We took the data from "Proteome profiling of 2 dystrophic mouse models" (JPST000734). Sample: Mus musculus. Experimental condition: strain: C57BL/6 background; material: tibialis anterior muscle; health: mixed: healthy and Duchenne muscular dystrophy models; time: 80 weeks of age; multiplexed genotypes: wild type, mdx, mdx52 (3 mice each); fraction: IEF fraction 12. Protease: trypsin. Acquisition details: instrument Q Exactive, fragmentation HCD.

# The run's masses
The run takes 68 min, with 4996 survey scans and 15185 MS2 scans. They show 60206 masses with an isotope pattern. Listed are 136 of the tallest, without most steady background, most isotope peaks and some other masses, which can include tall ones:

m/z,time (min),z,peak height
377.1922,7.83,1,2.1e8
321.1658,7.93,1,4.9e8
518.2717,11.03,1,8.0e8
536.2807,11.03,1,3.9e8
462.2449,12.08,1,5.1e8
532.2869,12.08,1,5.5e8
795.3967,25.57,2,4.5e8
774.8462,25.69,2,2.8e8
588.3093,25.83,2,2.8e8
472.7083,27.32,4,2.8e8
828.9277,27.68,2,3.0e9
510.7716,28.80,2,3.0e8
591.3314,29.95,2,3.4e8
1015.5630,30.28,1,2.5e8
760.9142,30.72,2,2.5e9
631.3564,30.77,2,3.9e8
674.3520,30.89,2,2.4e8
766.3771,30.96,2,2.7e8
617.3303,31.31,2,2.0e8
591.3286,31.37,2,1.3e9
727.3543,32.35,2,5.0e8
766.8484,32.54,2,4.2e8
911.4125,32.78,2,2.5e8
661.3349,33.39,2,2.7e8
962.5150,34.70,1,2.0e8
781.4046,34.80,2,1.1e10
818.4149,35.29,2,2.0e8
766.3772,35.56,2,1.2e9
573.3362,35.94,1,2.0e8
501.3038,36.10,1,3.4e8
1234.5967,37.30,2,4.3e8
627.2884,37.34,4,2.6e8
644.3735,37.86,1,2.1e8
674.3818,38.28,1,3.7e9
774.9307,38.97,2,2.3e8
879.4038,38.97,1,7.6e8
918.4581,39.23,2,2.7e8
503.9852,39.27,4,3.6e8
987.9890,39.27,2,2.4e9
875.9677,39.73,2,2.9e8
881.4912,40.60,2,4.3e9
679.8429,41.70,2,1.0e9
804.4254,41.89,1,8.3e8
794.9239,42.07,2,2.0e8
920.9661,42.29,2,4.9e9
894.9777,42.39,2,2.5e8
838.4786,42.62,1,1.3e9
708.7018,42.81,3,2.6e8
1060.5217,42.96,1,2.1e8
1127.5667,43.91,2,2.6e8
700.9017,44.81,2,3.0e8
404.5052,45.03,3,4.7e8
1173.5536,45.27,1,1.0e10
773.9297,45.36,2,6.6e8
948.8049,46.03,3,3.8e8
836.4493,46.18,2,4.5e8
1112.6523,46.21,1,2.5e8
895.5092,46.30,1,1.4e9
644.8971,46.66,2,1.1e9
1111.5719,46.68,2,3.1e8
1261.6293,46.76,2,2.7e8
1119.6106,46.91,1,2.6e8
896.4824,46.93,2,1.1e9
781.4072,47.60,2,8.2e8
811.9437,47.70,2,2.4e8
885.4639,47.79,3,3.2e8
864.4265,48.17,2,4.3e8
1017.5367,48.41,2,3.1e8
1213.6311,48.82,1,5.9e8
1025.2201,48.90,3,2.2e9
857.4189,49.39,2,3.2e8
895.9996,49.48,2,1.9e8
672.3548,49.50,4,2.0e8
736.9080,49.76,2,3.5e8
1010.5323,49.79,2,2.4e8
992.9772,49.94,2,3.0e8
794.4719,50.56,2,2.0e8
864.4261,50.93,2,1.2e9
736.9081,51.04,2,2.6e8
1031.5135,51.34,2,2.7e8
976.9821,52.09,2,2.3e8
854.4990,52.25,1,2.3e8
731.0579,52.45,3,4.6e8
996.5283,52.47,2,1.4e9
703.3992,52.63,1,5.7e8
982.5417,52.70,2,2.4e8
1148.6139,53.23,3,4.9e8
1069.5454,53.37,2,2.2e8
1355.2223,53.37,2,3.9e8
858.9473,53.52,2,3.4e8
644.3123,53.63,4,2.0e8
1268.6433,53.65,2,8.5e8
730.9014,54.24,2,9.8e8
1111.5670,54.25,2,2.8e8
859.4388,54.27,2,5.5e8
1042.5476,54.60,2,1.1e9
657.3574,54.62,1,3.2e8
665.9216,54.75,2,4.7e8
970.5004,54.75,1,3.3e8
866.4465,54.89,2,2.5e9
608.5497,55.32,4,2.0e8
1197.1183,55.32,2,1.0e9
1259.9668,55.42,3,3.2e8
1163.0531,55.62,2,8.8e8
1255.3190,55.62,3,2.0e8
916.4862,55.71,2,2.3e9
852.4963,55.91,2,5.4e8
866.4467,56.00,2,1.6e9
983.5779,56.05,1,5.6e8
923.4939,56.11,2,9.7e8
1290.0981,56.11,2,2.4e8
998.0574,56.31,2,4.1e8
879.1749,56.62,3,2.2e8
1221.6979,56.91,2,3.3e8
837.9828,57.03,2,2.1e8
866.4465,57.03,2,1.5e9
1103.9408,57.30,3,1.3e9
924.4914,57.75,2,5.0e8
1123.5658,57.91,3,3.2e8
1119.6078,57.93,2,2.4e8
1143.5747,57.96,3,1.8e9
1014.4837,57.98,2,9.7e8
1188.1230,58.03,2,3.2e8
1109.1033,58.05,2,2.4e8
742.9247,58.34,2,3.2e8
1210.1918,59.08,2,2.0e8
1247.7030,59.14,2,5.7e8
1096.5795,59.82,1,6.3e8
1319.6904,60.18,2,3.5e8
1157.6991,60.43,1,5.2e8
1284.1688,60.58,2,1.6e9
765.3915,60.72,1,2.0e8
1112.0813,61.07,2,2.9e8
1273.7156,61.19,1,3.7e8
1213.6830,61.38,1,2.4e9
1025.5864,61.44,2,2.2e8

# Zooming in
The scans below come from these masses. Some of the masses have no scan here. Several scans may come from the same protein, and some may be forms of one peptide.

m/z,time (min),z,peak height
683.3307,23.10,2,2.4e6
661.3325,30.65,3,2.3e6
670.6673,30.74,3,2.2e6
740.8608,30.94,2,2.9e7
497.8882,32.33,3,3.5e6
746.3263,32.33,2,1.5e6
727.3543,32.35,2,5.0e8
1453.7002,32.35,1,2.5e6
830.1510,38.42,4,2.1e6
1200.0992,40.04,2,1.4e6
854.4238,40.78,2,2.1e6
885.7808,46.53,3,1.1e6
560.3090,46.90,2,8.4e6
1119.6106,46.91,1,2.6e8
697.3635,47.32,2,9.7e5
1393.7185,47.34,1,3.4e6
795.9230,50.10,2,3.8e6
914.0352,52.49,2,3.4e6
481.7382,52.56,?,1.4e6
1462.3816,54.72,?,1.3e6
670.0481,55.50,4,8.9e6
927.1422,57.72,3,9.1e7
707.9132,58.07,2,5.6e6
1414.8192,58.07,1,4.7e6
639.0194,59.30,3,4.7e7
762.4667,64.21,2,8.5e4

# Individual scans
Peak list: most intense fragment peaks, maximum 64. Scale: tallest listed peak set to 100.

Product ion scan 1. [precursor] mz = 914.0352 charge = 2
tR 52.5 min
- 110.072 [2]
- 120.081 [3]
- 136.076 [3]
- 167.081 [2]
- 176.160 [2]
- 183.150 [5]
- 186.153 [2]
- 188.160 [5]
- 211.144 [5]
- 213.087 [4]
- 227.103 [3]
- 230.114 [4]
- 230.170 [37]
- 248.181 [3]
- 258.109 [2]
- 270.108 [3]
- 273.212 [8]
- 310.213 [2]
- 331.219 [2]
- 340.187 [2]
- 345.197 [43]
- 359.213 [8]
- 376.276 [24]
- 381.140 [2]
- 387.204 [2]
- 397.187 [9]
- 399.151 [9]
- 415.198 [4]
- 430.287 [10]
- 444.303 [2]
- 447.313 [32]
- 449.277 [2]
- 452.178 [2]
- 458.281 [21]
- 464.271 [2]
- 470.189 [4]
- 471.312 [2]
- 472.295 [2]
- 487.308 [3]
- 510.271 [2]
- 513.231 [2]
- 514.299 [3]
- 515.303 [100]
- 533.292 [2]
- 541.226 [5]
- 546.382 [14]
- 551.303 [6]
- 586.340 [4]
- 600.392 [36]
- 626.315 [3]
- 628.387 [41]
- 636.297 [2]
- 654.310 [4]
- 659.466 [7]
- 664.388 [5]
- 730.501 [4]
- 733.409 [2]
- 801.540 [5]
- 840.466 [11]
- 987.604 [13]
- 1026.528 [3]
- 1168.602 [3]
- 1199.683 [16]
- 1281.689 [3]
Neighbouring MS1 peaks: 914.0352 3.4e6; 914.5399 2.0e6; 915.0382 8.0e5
Top hit: [+229.1629]-DLGIPDGEAALVAK[+229.1629]
Match confidence: confident, 99%
Other candidates: none
Protein: KN motif and ankyrin repeat domain-containing protein 2 (Kank2, Q8BX02)
Assigned peaks: 376.276: y1, 447.313: y2, 546.382: y3, 659.466: y4, 730.501: y5, 801.540: y6, 987.604: y8, 1199.683: y10, 345.197: b1, 458.281: b2, 515.303: b3, 628.387: b4, 840.466: b6, 1026.528: b8, 1168.602: b10, 1281.689: b11, 430.287: a2, 487.308: a3, 600.392: a4, 183.150: int(IP-CO), 211.144: int(IP), 213.087: int(PD), 258.109: int(GEA), 270.108: int(PDG), 399.151: int(PDGE), 470.189: int(PDGEA), 541.226: int(PDGEAA), 230.170: tag ion

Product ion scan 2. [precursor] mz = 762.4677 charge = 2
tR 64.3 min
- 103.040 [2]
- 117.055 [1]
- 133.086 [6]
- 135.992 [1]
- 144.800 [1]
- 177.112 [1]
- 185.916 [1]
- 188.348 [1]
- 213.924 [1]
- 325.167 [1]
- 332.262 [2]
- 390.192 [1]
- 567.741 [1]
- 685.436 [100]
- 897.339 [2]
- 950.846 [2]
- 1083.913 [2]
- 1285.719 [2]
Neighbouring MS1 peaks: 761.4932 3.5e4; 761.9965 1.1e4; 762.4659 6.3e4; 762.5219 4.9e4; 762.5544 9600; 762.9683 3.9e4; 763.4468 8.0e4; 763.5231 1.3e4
Top hit: no reliable match

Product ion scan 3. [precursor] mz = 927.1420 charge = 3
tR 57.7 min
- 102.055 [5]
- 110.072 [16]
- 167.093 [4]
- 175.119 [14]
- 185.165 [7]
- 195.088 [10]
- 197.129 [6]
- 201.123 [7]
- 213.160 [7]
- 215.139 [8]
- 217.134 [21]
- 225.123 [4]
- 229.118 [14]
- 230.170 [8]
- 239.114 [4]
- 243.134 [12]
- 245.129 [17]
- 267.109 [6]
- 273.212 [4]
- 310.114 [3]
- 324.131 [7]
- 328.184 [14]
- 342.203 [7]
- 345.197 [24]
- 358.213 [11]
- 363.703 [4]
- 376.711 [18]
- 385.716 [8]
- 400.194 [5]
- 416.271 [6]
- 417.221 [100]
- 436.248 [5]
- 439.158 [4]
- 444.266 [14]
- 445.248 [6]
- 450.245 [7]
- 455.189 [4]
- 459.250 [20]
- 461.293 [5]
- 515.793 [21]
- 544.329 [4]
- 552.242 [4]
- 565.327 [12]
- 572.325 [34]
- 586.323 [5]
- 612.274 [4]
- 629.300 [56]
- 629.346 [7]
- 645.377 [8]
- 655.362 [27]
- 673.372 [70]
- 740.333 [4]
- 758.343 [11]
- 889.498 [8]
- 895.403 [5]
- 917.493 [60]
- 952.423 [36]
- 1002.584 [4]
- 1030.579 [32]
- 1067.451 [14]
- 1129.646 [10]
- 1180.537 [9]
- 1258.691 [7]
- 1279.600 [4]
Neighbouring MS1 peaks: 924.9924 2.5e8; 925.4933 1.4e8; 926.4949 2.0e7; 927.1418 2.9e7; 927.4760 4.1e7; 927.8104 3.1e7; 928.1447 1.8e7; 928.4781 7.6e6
Top hit: [+229.1629]-DVQTPFLVELEVLDGHEPDGGQR
Match confidence: confident, 99%
Other candidates: none
Protein: Acyl-coenzyme A thioesterase 2, mitochondrial (Acot2, Q9QYR9)
Assigned peaks: 175.119: y1, 417.221: y4, 629.300: y6, 758.343: y7, 895.403: y8, 952.423: y9, 1067.451: y10, 1180.537: y11, 1279.600: y12, 345.197: b1, 444.266: b2, 572.325: b3, 673.372: b4, 917.493: b6, 1030.579: b7, 1129.646: b8, 1258.691: b9, 400.194: y4-NH3, 612.274: y6-NH3, 740.333: y7-H2O, 655.362: b4-H2O, 416.271: a2, 544.329: a3, 645.377: a4, 889.498: a6, 1002.584: a7, 167.093: int(GH-CO), 185.165: int(LV-CO), 195.088: int(GH), 201.123: int(VE-CO), 213.160: int(LV), 215.139: int(EL-CO), 217.134: int(PF-CO), 225.123: int(EL-H2O), 229.118: int(VE), 239.114: int(HE-CO), 243.134: int(EL), 245.129: int(PF), 267.109: int(HE), 310.114: int(DGH), 324.131: int(GHE), 328.184: int(VLD), 342.203: int(LVE), 358.213: int(PFL), 439.158: int(DGHE), 455.189: int(PDGGQ), 586.323: int(PFLVE), 102.055: immonium E, 110.072: immonium H, 230.170: tag ion

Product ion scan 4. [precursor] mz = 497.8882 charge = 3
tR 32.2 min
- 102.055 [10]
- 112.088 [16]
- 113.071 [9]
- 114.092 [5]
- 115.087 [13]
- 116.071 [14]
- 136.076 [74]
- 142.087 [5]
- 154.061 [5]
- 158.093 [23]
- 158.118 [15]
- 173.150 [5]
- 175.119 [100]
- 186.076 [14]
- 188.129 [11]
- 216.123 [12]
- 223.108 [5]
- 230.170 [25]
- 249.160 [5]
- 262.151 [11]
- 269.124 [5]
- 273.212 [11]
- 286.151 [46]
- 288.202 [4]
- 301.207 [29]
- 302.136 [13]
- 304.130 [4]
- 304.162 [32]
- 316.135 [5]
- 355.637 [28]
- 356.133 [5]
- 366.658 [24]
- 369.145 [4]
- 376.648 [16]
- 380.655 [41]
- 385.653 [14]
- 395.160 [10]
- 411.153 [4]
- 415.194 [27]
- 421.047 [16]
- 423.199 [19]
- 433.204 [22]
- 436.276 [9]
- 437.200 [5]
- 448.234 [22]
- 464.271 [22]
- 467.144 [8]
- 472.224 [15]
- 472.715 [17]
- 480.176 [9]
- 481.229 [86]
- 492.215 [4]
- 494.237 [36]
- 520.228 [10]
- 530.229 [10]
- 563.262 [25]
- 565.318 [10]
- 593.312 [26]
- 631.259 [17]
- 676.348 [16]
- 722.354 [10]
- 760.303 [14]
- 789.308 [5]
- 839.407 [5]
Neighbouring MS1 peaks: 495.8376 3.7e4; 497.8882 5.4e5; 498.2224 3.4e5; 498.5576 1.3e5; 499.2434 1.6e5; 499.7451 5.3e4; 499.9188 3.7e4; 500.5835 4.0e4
Top hit: [+229.1629]-AYEEIADEER plus a calcium ion in place of two protons (+37.947 Da), site not determined
Match confidence: fairly confident, 90%
Other candidates: none
Protein: Myomesin 2 (Myom2, Q14BI5)
Assigned peaks: 175.119: y1, 304.162: y2, 433.204: y3, 301.207: b1, 464.271: b2, 631.259: b3, 760.303: b4, 158.093: y1-NH3, 286.151: y2-H2O, 415.194: y3-H2O, 273.212: a1, 436.276: a2, 492.215: prec-NH3^3, 102.055: immonium E, 112.088: immonium R-NH3, 136.076: immonium Y, 230.170: tag ion

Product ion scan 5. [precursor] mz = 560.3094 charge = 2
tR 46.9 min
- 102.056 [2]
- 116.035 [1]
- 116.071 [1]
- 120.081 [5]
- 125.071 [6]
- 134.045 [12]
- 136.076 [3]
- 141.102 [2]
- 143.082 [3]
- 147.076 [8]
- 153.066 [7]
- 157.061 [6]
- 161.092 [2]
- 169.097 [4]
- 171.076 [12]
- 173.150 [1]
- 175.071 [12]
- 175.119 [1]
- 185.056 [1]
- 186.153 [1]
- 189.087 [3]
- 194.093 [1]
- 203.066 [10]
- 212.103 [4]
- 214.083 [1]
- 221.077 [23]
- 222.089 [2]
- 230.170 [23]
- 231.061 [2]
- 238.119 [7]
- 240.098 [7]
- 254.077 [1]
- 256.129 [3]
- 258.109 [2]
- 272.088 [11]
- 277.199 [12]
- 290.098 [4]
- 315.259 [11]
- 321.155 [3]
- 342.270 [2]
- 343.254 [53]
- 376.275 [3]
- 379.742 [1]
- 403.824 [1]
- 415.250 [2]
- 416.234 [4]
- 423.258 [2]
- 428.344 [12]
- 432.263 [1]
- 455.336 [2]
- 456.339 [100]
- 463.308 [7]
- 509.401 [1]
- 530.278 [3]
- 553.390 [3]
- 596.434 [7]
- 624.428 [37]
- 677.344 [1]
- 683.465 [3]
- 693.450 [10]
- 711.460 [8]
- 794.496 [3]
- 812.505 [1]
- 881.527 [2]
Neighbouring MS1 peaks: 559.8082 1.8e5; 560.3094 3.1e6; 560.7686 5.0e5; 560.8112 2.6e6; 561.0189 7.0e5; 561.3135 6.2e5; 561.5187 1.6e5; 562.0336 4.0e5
Top hit: [+229.1629]-LIPASTSSD
Match confidence: confident, 99%
Other candidates: none
Protein: Myomesin 2 (Myom2, Q14BI5)
Assigned peaks: 134.045: y1, 221.077: y2, 343.254: b1, 456.339: b2, 553.390: b3, 624.428: b4, 711.460: b5, 812.505: b6, 116.035: y1-H2O, 203.066: y2-H2O, 290.098: y3-H2O, 693.450: b5-H2O, 794.496: b6-H2O, 881.527: b7-H2O, 315.259: a1, 428.344: a2, 596.434: a4, 683.465: a5, 141.102: int(PA-CO), 147.076: int(SS-CO), 157.061: int(SS-H2O), 161.092: int(ST-CO), 169.097: int(PA), 171.076: int(ST-H2O), 175.071: int(SS), 189.087: int(ST), 238.119: int(PAS-H2O), 256.129: int(PAS), 230.170: tag ion

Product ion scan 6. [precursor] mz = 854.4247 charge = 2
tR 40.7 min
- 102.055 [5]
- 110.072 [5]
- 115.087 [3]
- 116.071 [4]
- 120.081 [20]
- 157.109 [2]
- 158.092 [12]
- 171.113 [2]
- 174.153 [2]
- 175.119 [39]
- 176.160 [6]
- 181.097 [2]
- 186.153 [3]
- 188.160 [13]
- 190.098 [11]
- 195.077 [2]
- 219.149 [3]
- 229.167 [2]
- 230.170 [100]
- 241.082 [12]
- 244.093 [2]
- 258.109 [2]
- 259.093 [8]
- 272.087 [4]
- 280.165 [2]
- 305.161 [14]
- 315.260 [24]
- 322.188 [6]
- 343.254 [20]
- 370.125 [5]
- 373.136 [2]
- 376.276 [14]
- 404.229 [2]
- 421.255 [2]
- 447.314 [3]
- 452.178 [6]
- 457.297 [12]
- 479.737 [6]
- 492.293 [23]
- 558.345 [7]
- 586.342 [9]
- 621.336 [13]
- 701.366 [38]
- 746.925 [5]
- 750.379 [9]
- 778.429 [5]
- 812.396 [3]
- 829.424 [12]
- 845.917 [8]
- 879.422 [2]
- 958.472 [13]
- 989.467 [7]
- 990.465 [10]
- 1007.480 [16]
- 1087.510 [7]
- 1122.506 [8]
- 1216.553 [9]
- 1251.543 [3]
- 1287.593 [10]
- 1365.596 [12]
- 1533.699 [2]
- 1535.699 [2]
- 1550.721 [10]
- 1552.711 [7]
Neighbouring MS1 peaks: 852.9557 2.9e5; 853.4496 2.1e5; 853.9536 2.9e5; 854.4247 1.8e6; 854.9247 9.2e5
Top hit: [+229.1629]-INEDQEEEAVFR
Match confidence: confident, 99%
Other candidates: none
Protein: Cytosolic endo-beta-N-acetylglucosaminidase (Engase, Q8BX80)
Assigned peaks: 175.119: y1, 322.188: y2, 421.255: y3, 492.293: y4, 621.336: y5, 750.379: y6, 879.422: y7, 1007.480: y8, 1122.506: y9, 1251.543: y10, 1365.596: y11, 343.254: b1, 457.297: b2, 586.342: b3, 701.366: b4, 829.424: b5, 958.472: b6, 1087.510: b7, 1216.553: b8, 1287.593: b9, 157.109: y1-H2O, 158.092: y1-NH3, 305.161: y2-NH3, 404.229: y3-NH3, 989.467: y8-H2O, 812.396: b5-NH3, 315.260: a1, 558.345: a3, 845.917: prec-NH3^2, 171.113: int(AV), 241.082: int(EE-H2O), 244.093: int(NE), 258.109: int(QE), 259.093: int(EE), 373.136: int(EDQ), 102.055: immonium E, 120.081: immonium F, 230.170: tag ion

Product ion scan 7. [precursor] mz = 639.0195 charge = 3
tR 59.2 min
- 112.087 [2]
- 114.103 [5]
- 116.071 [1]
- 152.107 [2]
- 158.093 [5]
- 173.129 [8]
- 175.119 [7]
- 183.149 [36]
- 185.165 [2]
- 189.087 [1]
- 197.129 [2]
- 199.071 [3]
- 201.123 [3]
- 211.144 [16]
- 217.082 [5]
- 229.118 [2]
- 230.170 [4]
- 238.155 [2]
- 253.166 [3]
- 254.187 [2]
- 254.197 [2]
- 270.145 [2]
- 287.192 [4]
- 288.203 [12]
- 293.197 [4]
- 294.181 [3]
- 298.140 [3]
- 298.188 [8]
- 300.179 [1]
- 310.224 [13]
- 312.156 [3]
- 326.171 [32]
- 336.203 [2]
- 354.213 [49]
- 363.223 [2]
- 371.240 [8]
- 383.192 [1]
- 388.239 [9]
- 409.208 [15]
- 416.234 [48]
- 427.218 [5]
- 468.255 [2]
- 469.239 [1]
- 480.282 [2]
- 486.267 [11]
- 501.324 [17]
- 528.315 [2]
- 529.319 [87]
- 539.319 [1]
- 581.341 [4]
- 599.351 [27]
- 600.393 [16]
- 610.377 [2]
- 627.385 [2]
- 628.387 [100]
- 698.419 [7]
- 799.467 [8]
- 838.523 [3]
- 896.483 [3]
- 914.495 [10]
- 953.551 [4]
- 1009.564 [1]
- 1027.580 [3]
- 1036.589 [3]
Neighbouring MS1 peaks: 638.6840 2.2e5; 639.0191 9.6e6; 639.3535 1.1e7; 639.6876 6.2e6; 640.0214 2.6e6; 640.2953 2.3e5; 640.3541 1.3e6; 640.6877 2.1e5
Top hit: [+229.1629]-GELVPLDTVLDMLRD
Match confidence: tentative, 55%
Other candidates: none
Protein: Adenylate kinase isoenzyme 1 (Ak1, Q9R0Y5), if the peptide is right
Assigned peaks: 287.192: b1, 416.234: b2, 529.319: b3, 628.387: b4, 838.523: b6, 953.551: b7, 610.377: b4-H2O, 1036.589: b8-H2O, 388.239: a2, 501.324: a3, 600.393: a4, 173.129: int(TV-CO), 183.149: int(PL-CO), 189.087: int(DT-CO), 197.129: int(VP), 199.071: int(DT-H2O), 201.123: int(TV), 211.144: int(PL), 217.082: int(DT), 229.118: int(LD), 326.171: int(PLD), 427.218: int(PLDT), 112.087: immonium R-NH3, 230.170: tag ion

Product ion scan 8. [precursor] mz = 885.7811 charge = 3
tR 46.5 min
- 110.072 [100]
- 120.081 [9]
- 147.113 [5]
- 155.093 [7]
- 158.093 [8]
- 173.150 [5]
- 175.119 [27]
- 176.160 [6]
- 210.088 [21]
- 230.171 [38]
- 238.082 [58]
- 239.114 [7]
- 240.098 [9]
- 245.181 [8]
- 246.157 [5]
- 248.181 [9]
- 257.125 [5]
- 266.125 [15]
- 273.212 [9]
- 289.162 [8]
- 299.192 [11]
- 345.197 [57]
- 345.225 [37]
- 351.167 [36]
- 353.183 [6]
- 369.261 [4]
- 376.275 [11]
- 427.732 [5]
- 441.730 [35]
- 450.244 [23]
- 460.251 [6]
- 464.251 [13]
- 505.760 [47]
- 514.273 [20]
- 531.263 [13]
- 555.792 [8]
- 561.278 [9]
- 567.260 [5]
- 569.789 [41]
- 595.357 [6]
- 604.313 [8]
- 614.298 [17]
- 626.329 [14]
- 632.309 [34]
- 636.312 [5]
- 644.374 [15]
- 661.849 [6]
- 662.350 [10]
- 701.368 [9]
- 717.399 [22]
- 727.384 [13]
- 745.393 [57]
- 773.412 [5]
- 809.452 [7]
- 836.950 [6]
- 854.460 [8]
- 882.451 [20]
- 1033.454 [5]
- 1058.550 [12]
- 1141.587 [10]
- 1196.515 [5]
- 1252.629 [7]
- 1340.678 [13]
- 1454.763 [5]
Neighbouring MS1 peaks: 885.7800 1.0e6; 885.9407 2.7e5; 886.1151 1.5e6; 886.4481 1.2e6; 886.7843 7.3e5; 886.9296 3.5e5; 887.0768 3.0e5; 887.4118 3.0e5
Top hit: [+229.1629]-DGETIHQQLAQM[+15.9949]GDLEAIDVAR
Match confidence: confident, 99%
Other candidates: none
Protein: ADP-ribosylhydrolase ARH1 (Adprh, P54923)
Assigned peaks: 175.119: y1, 246.157: y2, 345.225: y3, 460.251: y4, 644.374: y6, 773.412: y7, 1058.550: y10, 345.197: b1, 531.263: b3, 632.309: b4, 745.393: b5, 882.451: b6, 441.730: b6^2, 505.760: b7^2, 569.789: b8^2, 626.329: b9^2, 661.849: b10^2, 158.093: y1-NH3, 1141.587: y11-CH4SO, 1340.678: y13-CH4SO, 614.298: b4-H2O, 727.384: b5-H2O, 561.278: b8-NH3^2, 604.313: a4, 717.399: a5, 854.460: a6, 257.125: int(QQ), 266.125: int(HQ), 110.072: immonium H, 230.171: tag ion

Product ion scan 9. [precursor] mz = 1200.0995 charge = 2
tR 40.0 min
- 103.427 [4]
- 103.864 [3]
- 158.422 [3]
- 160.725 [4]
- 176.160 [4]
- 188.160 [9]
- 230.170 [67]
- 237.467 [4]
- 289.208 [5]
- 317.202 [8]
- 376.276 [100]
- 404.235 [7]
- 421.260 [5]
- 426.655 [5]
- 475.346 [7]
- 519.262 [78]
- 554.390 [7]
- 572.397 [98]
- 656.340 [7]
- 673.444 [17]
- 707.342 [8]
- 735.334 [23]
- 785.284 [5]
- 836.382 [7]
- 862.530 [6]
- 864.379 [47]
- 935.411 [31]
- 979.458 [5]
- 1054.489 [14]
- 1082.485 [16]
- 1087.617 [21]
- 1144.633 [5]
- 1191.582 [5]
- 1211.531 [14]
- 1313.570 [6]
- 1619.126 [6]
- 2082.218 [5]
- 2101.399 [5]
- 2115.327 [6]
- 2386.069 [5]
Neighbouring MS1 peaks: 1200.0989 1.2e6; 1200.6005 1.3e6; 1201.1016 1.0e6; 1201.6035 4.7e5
Top hit: [+229.1629]-SSDSEEAFETPESTTPVK[+229.1629]
Match confidence: confident, 99%
Other candidates: none
Protein: Transforming, acidic coiled-coil containing protein 2 (Tacc2, E9Q8T1)
Assigned peaks: 376.276: y1, 475.346: y2, 572.397: y3, 673.444: y4, 1087.617: y8, 317.202: b1, 404.235: b2, 519.262: b3, 735.334: b5, 864.379: b6, 935.411: b7, 1082.485: b8, 1211.531: b9, 554.390: y3-H2O, 289.208: a1, 707.342: a5, 836.382: a6, 1054.489: a8, 1191.582: prec-NH3^2, 230.170: tag ion

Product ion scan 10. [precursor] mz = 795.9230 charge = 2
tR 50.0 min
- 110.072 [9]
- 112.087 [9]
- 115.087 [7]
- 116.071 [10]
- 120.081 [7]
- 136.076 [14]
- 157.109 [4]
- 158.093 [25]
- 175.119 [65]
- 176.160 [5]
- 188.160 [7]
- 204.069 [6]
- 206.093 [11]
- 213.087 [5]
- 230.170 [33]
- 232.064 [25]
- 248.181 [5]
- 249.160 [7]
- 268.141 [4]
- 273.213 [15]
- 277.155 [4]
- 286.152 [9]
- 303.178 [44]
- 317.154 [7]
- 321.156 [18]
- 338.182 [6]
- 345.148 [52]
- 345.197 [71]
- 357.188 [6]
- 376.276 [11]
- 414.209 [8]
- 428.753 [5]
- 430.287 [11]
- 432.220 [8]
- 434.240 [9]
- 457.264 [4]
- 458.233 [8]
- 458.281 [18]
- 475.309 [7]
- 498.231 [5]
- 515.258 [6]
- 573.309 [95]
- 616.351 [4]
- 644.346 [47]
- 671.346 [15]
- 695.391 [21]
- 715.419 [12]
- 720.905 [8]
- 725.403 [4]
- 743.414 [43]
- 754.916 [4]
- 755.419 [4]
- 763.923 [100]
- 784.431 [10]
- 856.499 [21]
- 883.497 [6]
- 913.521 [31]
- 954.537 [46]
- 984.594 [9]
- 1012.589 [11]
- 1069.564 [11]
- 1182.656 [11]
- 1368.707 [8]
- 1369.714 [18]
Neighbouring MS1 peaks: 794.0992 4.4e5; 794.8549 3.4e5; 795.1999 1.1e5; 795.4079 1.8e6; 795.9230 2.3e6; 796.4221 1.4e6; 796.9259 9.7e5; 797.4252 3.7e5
Top hit: [+229.1629]-DLDAVLGVM[+15.9949]EGAR
Match confidence: confident, 99%
Other candidates: none
Protein: 5'-3' exonuclease PLD4 (Pld4, Q8BG07)
Assigned peaks: 175.119: y1, 303.178: y3, 432.220: y4, 345.197: b1, 458.281: b2, 573.309: b3, 644.346: b4, 743.414: b5, 856.499: b6, 913.521: b7, 1012.589: b8, 157.109: y1-H2O, 158.093: y1-NH3, 286.152: y3-NH3, 414.209: y4-H2O, 515.258: y5-CH4SO, 671.346: y7-CH4SO, 784.431: y8-CH4SO, 883.497: y9-CH4SO, 954.537: y10-CH4SO, 1069.564: y11-CH4SO, 1182.656: y12-CH4SO, 725.403: b5-H2O, 430.287: a2, 616.351: a4, 715.419: a5, 984.594: a8, 763.923: prec-CH4SO^2, 112.087: immonium R-NH3, 230.170: tag ion

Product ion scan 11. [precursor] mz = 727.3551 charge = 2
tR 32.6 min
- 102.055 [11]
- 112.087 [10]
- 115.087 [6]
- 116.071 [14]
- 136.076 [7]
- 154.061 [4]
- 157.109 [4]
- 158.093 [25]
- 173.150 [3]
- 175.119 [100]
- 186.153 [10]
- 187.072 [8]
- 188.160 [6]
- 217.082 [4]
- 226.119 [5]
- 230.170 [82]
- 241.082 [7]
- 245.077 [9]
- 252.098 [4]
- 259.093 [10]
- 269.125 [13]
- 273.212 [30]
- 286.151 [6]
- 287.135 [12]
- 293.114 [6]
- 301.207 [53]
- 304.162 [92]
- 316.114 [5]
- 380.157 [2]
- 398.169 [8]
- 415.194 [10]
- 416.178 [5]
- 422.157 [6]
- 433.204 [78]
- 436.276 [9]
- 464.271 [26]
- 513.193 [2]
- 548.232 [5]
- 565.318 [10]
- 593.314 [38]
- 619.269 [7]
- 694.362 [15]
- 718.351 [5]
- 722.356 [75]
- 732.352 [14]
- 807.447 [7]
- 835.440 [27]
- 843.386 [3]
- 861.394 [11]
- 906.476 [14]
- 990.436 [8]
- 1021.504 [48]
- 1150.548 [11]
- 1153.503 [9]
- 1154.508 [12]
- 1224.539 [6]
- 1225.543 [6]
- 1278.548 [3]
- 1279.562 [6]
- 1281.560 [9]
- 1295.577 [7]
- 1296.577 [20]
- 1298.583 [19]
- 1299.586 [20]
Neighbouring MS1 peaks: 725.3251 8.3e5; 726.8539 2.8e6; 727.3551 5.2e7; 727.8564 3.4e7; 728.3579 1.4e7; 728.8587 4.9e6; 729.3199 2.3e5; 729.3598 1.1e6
Against scan 4, this peptide measures about 37.95 Da lighter. Recurring here: scan 4's b1, b2, y1, y2 and y3. Moved by the same mass: that scan's b3 to 593.314, b4 to 722.356.
Top hit: [+229.1629]-AYEEIADEER
Match confidence: confident, 99%
Other candidates: none
Protein: Myomesin 2 (Myom2, Q14BI5)
Assigned peaks: 175.119: y1, 304.162: y2, 433.204: y3, 548.232: y4, 619.269: y5, 732.352: y6, 861.394: y7, 990.436: y8, 1153.503: y9, 301.207: b1, 464.271: b2, 593.314: b3, 722.356: b4, 835.440: b5, 906.476: b6, 1021.504: b7, 1150.548: b8, 157.109: y1-H2O, 158.093: y1-NH3, 286.151: y2-H2O, 287.135: y2-NH3, 415.194: y3-H2O, 416.178: y3-NH3, 843.386: y7-H2O, 273.212: a1, 436.276: a2, 565.318: a3, 694.362: a4, 807.447: a5, 718.351: prec-H2O^2, 187.072: int(AD), 217.082: int(DE-CO), 241.082: int(EE-H2O), 245.077: int(DE), 259.093: int(EE), 293.114: int(YE), 316.114: int(ADE), 422.157: int(YEE), 102.055: immonium E, 112.087: immonium R-NH3, 136.076: immonium Y, 230.170: tag ion, 1154.508: y9 isotope

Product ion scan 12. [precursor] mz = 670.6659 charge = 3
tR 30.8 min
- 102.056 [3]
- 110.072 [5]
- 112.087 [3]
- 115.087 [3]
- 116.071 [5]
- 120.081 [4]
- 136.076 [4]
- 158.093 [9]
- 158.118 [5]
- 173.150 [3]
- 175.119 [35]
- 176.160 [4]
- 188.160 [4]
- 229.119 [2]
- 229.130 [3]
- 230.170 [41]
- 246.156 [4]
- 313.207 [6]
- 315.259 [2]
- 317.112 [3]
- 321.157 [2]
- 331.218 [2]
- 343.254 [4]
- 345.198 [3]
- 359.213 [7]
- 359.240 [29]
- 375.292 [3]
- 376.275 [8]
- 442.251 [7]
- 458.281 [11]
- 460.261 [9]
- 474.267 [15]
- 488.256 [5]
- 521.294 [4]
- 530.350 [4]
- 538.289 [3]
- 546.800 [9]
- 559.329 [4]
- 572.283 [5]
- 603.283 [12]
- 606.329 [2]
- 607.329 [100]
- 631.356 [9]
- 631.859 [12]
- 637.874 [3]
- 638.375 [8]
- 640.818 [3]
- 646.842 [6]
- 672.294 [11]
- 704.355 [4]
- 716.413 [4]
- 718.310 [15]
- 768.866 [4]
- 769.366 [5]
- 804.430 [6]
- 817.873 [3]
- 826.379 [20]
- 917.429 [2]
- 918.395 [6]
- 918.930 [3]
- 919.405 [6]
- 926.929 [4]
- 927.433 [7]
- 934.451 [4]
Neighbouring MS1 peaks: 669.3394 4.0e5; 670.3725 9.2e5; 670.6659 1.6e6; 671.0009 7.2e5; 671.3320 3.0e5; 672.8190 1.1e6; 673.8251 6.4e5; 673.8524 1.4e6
Top hit: [+229.1629]-EEDDK[+229.1629]W[+31.9898]QDDLAR
Match confidence: fairly confident, 85%
Other candidates: none
Protein: LIM and calponin homology domains-containing protein 1 (Limch1, Q3UH68)
Assigned peaks: 175.119: y1, 246.156: y2, 359.240: y3, 474.267: y4, 646.842: y8^2, 704.355: y9^2, 359.213: b1, 488.256: b2, 603.283: b3, 718.310: b4, 538.289: b5^2, 768.866: b8^2, 826.379: b9^2, 158.093: y1-NH3, 229.130: y2-NH3, 918.395: y7-NH3, 817.873: b9-NH3^2, 331.218: a1, 460.261: a2, 102.056: immonium E, 112.087: immonium R-NH3, 230.170: tag ion, 769.366: b8^2 isotope, 919.405: y7-NH3 isotope

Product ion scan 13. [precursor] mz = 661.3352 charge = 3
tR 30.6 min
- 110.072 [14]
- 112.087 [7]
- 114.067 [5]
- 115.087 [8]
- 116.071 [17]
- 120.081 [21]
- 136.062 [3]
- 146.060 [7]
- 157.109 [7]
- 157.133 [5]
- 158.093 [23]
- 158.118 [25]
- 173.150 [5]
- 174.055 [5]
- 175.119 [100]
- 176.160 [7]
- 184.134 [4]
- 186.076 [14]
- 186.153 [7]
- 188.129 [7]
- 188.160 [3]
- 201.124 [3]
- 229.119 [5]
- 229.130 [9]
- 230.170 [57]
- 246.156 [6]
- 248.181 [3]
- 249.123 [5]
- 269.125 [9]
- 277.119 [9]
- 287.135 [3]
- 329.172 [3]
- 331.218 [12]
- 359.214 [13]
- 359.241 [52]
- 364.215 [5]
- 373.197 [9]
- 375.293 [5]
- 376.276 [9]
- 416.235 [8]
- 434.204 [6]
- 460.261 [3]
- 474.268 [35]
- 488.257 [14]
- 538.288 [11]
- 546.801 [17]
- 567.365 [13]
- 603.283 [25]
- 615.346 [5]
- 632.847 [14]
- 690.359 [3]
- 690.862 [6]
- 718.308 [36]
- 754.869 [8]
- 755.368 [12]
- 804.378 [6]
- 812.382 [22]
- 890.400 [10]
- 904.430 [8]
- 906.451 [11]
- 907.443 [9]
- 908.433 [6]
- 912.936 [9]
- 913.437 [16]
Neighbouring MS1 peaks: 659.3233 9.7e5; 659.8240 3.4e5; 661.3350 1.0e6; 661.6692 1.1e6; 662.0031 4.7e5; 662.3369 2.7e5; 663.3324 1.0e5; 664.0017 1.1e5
Against scan 12, the neutral mass is about 27.99 Da lighter. Shared peaks include scan 12's b2, b3, b4, b5^2, y1, y2, y3 and y4. Shifted by that mass, divided by the ion's charge: that scan's b8^2 to 754.869, b9^2 to 812.382, y8^2 to 632.847, y9^2 to 690.359.
Top hit: [+229.1629]-EEDDK[+229.1629]W[+3.9949]QDDLAR
Match confidence: fairly confident, 85%
Other candidates: none
Protein: LIM and calponin homology domains-containing protein 1 (Limch1, Q3UH68)
Assigned peaks: 175.119: y1, 246.156: y2, 359.241: y3, 474.268: y4, 632.847: y8^2, 690.359: y9^2, 359.214: b1, 488.257: b2, 603.283: b3, 718.308: b4, 538.288: b5^2, 754.869: b8^2, 812.382: b9^2, 157.109: y1-H2O, 158.093: y1-NH3, 229.130: y2-NH3, 890.400: y7-NH3, 331.218: a1, 460.261: a2, 201.124: int(DL-CO), 229.119: int(DL), 112.087: immonium R-NH3, 230.170: tag ion, 755.368: b8^2 isotope

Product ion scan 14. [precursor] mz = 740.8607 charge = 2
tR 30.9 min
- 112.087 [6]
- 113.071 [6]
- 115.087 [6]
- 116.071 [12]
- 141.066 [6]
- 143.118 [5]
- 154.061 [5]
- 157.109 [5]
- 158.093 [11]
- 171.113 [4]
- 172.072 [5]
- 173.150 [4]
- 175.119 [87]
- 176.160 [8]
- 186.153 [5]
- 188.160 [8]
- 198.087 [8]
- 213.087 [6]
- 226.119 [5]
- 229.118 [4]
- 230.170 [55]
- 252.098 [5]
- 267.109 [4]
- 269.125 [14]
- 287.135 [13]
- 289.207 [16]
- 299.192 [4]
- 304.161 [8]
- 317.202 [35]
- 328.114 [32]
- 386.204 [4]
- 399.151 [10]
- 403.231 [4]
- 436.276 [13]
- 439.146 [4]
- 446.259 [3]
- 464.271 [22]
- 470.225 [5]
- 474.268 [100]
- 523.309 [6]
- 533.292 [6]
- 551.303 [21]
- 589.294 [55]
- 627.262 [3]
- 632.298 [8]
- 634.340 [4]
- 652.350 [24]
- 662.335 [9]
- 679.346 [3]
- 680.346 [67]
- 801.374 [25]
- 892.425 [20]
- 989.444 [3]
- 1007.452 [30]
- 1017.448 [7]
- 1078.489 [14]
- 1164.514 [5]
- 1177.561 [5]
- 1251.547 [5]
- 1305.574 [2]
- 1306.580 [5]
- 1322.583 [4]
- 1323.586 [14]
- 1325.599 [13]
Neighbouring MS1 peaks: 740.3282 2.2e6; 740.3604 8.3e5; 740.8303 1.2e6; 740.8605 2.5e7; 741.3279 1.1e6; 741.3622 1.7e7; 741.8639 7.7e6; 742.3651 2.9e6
Top hit: [+229.1629]-SFSEPDDAVER
Match confidence: confident, 99%
Other candidates: none
Protein: LIM domain only 7 (Lmo7, A0AAQ4VMW3)
Assigned peaks: 175.119: y1, 304.161: y2, 403.231: y3, 474.268: y4, 589.294: y5, 801.374: y7, 1017.448: y9, 1164.514: y10, 317.202: b1, 464.271: b2, 551.303: b3, 680.346: b4, 892.425: b6, 1007.452: b7, 1078.489: b8, 1177.561: b9, 157.109: y1-H2O, 158.093: y1-NH3, 287.135: y2-NH3, 386.204: y3-NH3, 446.259: b2-H2O, 533.292: b3-H2O, 662.335: b4-H2O, 989.444: b7-H2O, 289.207: a1, 436.276: a2, 523.309: a3, 652.350: a4, 143.118: int(AV-CO), 171.113: int(AV), 213.087: int(PD), 229.118: int(VE), 328.114: int(PDD), 399.151: int(PDDA), 627.262: int(PDDAVE), 112.087: immonium R-NH3, 230.170: tag ion

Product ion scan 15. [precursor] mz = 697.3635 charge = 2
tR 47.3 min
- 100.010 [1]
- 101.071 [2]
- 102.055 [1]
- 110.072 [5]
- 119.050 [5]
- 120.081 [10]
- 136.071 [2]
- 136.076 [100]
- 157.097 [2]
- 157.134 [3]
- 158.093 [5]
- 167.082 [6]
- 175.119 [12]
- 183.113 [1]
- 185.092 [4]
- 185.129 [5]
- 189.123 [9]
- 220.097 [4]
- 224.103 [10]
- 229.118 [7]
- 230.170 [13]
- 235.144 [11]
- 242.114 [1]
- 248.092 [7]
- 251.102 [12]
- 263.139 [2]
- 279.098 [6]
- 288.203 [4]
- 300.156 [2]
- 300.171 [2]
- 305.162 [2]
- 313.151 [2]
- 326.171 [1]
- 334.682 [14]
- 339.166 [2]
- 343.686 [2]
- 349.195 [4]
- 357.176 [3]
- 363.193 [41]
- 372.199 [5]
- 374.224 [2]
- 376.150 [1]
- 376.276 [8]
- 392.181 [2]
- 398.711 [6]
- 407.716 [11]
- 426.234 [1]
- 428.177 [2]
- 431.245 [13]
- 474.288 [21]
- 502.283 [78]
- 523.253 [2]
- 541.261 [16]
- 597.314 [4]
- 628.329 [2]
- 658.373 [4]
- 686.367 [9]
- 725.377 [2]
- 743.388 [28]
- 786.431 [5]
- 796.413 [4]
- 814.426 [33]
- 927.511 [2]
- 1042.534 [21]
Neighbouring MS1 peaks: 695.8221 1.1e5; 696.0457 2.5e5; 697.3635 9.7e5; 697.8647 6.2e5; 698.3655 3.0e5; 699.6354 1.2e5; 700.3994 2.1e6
Top hit: [+229.1629]-GSGAPSGALDYVA
Match confidence: confident, 99%
Other candidates: none
Protein: Alpha-actinin-3 (Actn3, O88990)
Assigned peaks: 189.123: y2, 374.224: b2, 431.245: b3, 502.283: b4, 686.367: b6, 743.388: b7, 814.426: b8, 927.511: b9, 1042.534: b10, 725.377: b7-H2O, 796.413: b8-H2O, 474.288: a4, 658.373: a6, 786.431: a8, 157.097: int(PS-CO), 157.134: int(AL-CO), 167.082: int(PS-H2O), 185.092: int(PS), 185.129: int(AL), 224.103: int(PSG-H2O), 229.118: int(LD), 235.144: int(YV-CO), 242.114: int(PSG), 251.102: int(DY-CO), 263.139: int(YV), 279.098: int(DY), 300.156: int(ALD), 313.151: int(SGAP), 357.176: int(GALD), 392.181: int(LDY), 426.234: int(PSGAL), 541.261: int(PSGALD), 136.076: immonium Y, 230.170: tag ion

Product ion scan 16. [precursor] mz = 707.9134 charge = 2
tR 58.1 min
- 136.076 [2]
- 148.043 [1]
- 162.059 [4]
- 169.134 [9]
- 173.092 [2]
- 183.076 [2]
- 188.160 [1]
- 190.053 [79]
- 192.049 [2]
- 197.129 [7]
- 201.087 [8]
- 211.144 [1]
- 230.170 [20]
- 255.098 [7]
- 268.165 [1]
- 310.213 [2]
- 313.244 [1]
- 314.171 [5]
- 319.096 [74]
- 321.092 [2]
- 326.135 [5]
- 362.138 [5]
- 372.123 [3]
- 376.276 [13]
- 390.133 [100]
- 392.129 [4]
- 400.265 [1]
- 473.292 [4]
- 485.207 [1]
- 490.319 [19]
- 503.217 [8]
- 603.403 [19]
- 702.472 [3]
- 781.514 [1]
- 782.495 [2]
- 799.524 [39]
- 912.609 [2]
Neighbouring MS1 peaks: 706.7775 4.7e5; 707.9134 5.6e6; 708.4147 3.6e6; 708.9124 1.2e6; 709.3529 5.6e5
Top hit: [+42.0106]-M[+15.9949]EALIPVINK[+229.1629]
Match confidence: confident, 99%
Other candidates: none
Protein: Dynamin-1-like protein (Dnm1l, Q8K1M6)
Assigned peaks: 376.276: y1, 490.319: y2, 603.403: y3, 702.472: y4, 799.524: y5, 400.265: y5^2, 912.609: y6, 190.053: b1, 319.096: b2, 390.133: b3, 503.217: b4, 473.292: y2-NH3, 782.495: y5-NH3, 255.098: b2-CH4SO, 326.135: b3-CH4SO, 372.123: b3-H2O, 485.207: b4-H2O, 162.059: a1, 362.138: a3, 169.134: int(PV-CO), 173.092: int(EA-CO), 183.076: int(EA-H2O), 197.129: int(PV), 201.087: int(EA), 211.144: int(IP), 310.213: int(IPV), 314.171: int(EAL), 230.170: tag ion

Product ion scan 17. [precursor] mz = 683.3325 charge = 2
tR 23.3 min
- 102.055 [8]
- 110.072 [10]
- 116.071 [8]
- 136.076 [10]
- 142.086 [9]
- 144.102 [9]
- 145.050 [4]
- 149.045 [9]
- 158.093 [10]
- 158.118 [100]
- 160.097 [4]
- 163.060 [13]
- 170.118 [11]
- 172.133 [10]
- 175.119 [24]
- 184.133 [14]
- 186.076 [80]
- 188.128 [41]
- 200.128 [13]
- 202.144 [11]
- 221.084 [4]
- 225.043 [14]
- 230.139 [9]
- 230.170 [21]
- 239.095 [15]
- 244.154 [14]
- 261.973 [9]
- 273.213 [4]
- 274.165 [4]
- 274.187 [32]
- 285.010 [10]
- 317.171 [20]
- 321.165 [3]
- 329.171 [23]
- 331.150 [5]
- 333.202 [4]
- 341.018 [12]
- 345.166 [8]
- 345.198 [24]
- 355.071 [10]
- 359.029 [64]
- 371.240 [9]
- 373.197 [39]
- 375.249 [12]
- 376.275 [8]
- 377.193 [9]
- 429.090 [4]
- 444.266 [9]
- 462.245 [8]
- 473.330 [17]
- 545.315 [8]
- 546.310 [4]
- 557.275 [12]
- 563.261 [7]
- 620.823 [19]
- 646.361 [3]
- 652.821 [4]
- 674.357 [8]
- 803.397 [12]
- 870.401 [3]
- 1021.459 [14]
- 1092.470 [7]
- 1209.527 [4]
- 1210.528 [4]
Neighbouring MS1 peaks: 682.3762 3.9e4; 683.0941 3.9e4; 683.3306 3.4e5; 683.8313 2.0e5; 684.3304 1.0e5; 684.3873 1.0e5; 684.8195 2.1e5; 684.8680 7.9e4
Top hit: [+229.1629]-DVTEEC[+57.0215]EVR
Match confidence: confident, 99%
Other candidates: none
Protein: Myomesin 2 (Myom2, Q14BI5)
Assigned peaks: 175.119: y1, 274.187: y2, 563.261: y4, 1021.459: y8, 345.198: b1, 444.266: b2, 545.315: b3, 674.357: b4, 803.397: b5, 1092.470: b7, 158.093: y1-NH3, 646.361: a4, 102.055: immonium E, 230.170: tag ion

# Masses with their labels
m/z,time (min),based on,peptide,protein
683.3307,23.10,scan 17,[+229.1629]-DVTEEC[+57.0215]EVR,Myom2
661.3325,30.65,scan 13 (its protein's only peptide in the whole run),[+229.1629]-EEDDK[+229.1629]W[+3.9949]QDDLAR,Limch1 (rests on one peptide)
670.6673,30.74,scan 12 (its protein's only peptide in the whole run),[+229.1629]-EEDDK[+229.1629]W[+31.9898]QDDLAR,Limch1 (rests on one peptide)
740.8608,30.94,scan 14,[+229.1629]-SFSEPDDAVER,Lmo7
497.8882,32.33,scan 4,[+229.1629]-AYEEIADEER with a calcium ion in place of two protons (+37.947 Da); the site is not settled,Myom2
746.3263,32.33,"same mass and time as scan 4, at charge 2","[+229.1629]-AYEEIADEER and a calcium ion in place of two protons (+37.947 Da), position not fixed by the fragments",Myom2
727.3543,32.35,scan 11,[+229.1629]-AYEEIADEER,Myom2
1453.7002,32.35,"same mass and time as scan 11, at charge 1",[+229.1629]-AYEEIADEER,Myom2
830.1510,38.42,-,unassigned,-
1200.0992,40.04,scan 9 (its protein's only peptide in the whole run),[+229.1629]-SSDSEEAFETPESTTPVK[+229.1629],Tacc2 (rests on one peptide)
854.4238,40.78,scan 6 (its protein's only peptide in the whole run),[+229.1629]-INEDQEEEAVFR,Engase (rests on one peptide)
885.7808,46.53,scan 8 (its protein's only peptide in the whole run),[+229.1629]-DGETIHQQLAQM[+15.9949]GDLEAIDVAR,Adprh (rests on one peptide)
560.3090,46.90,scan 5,[+229.1629]-LIPASTSSD,Myom2
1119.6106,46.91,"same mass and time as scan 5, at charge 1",[+229.1629]-LIPASTSSD,Myom2
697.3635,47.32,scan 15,[+229.1629]-GSGAPSGALDYVA,Actn3
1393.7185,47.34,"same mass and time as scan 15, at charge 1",[+229.1629]-GSGAPSGALDYVA,Actn3
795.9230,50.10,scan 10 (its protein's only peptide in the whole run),[+229.1629]-DLDAVLGVM[+15.9949]EGAR,Pld4 (rests on one peptide)
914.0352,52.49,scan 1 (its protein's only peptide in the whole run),[+229.1629]-DLGIPDGEAALVAK[+229.1629],Kank2 (rests on one peptide)
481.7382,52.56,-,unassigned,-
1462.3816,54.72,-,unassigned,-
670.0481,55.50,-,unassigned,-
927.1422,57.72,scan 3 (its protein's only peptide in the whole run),[+229.1629]-DVQTPFLVELEVLDGHEPDGGQR,Acot2 (rests on one peptide)
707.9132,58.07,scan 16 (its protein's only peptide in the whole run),[+42.0106]-M[+15.9949]EALIPVINK[+229.1629],Dnm1l (rests on one peptide)
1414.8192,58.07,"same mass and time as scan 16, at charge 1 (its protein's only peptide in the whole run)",[+42.0106]-M[+15.9949]EALIPVINK[+229.1629],Dnm1l (rests on one peptide)
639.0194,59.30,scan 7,[+229.1629]-GELVPLDTVLDMLRD (uncertain),"Ak1, if the peptide is right"
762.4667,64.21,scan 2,unassigned,-

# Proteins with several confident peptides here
- Scans 4, 5, 11 and 17: 3 peptides of Myomesin 2 (Myom2, Q14BI5). These scans cover residues 946-955, 1139-1147 and 1455-1463 of its 1463 residues.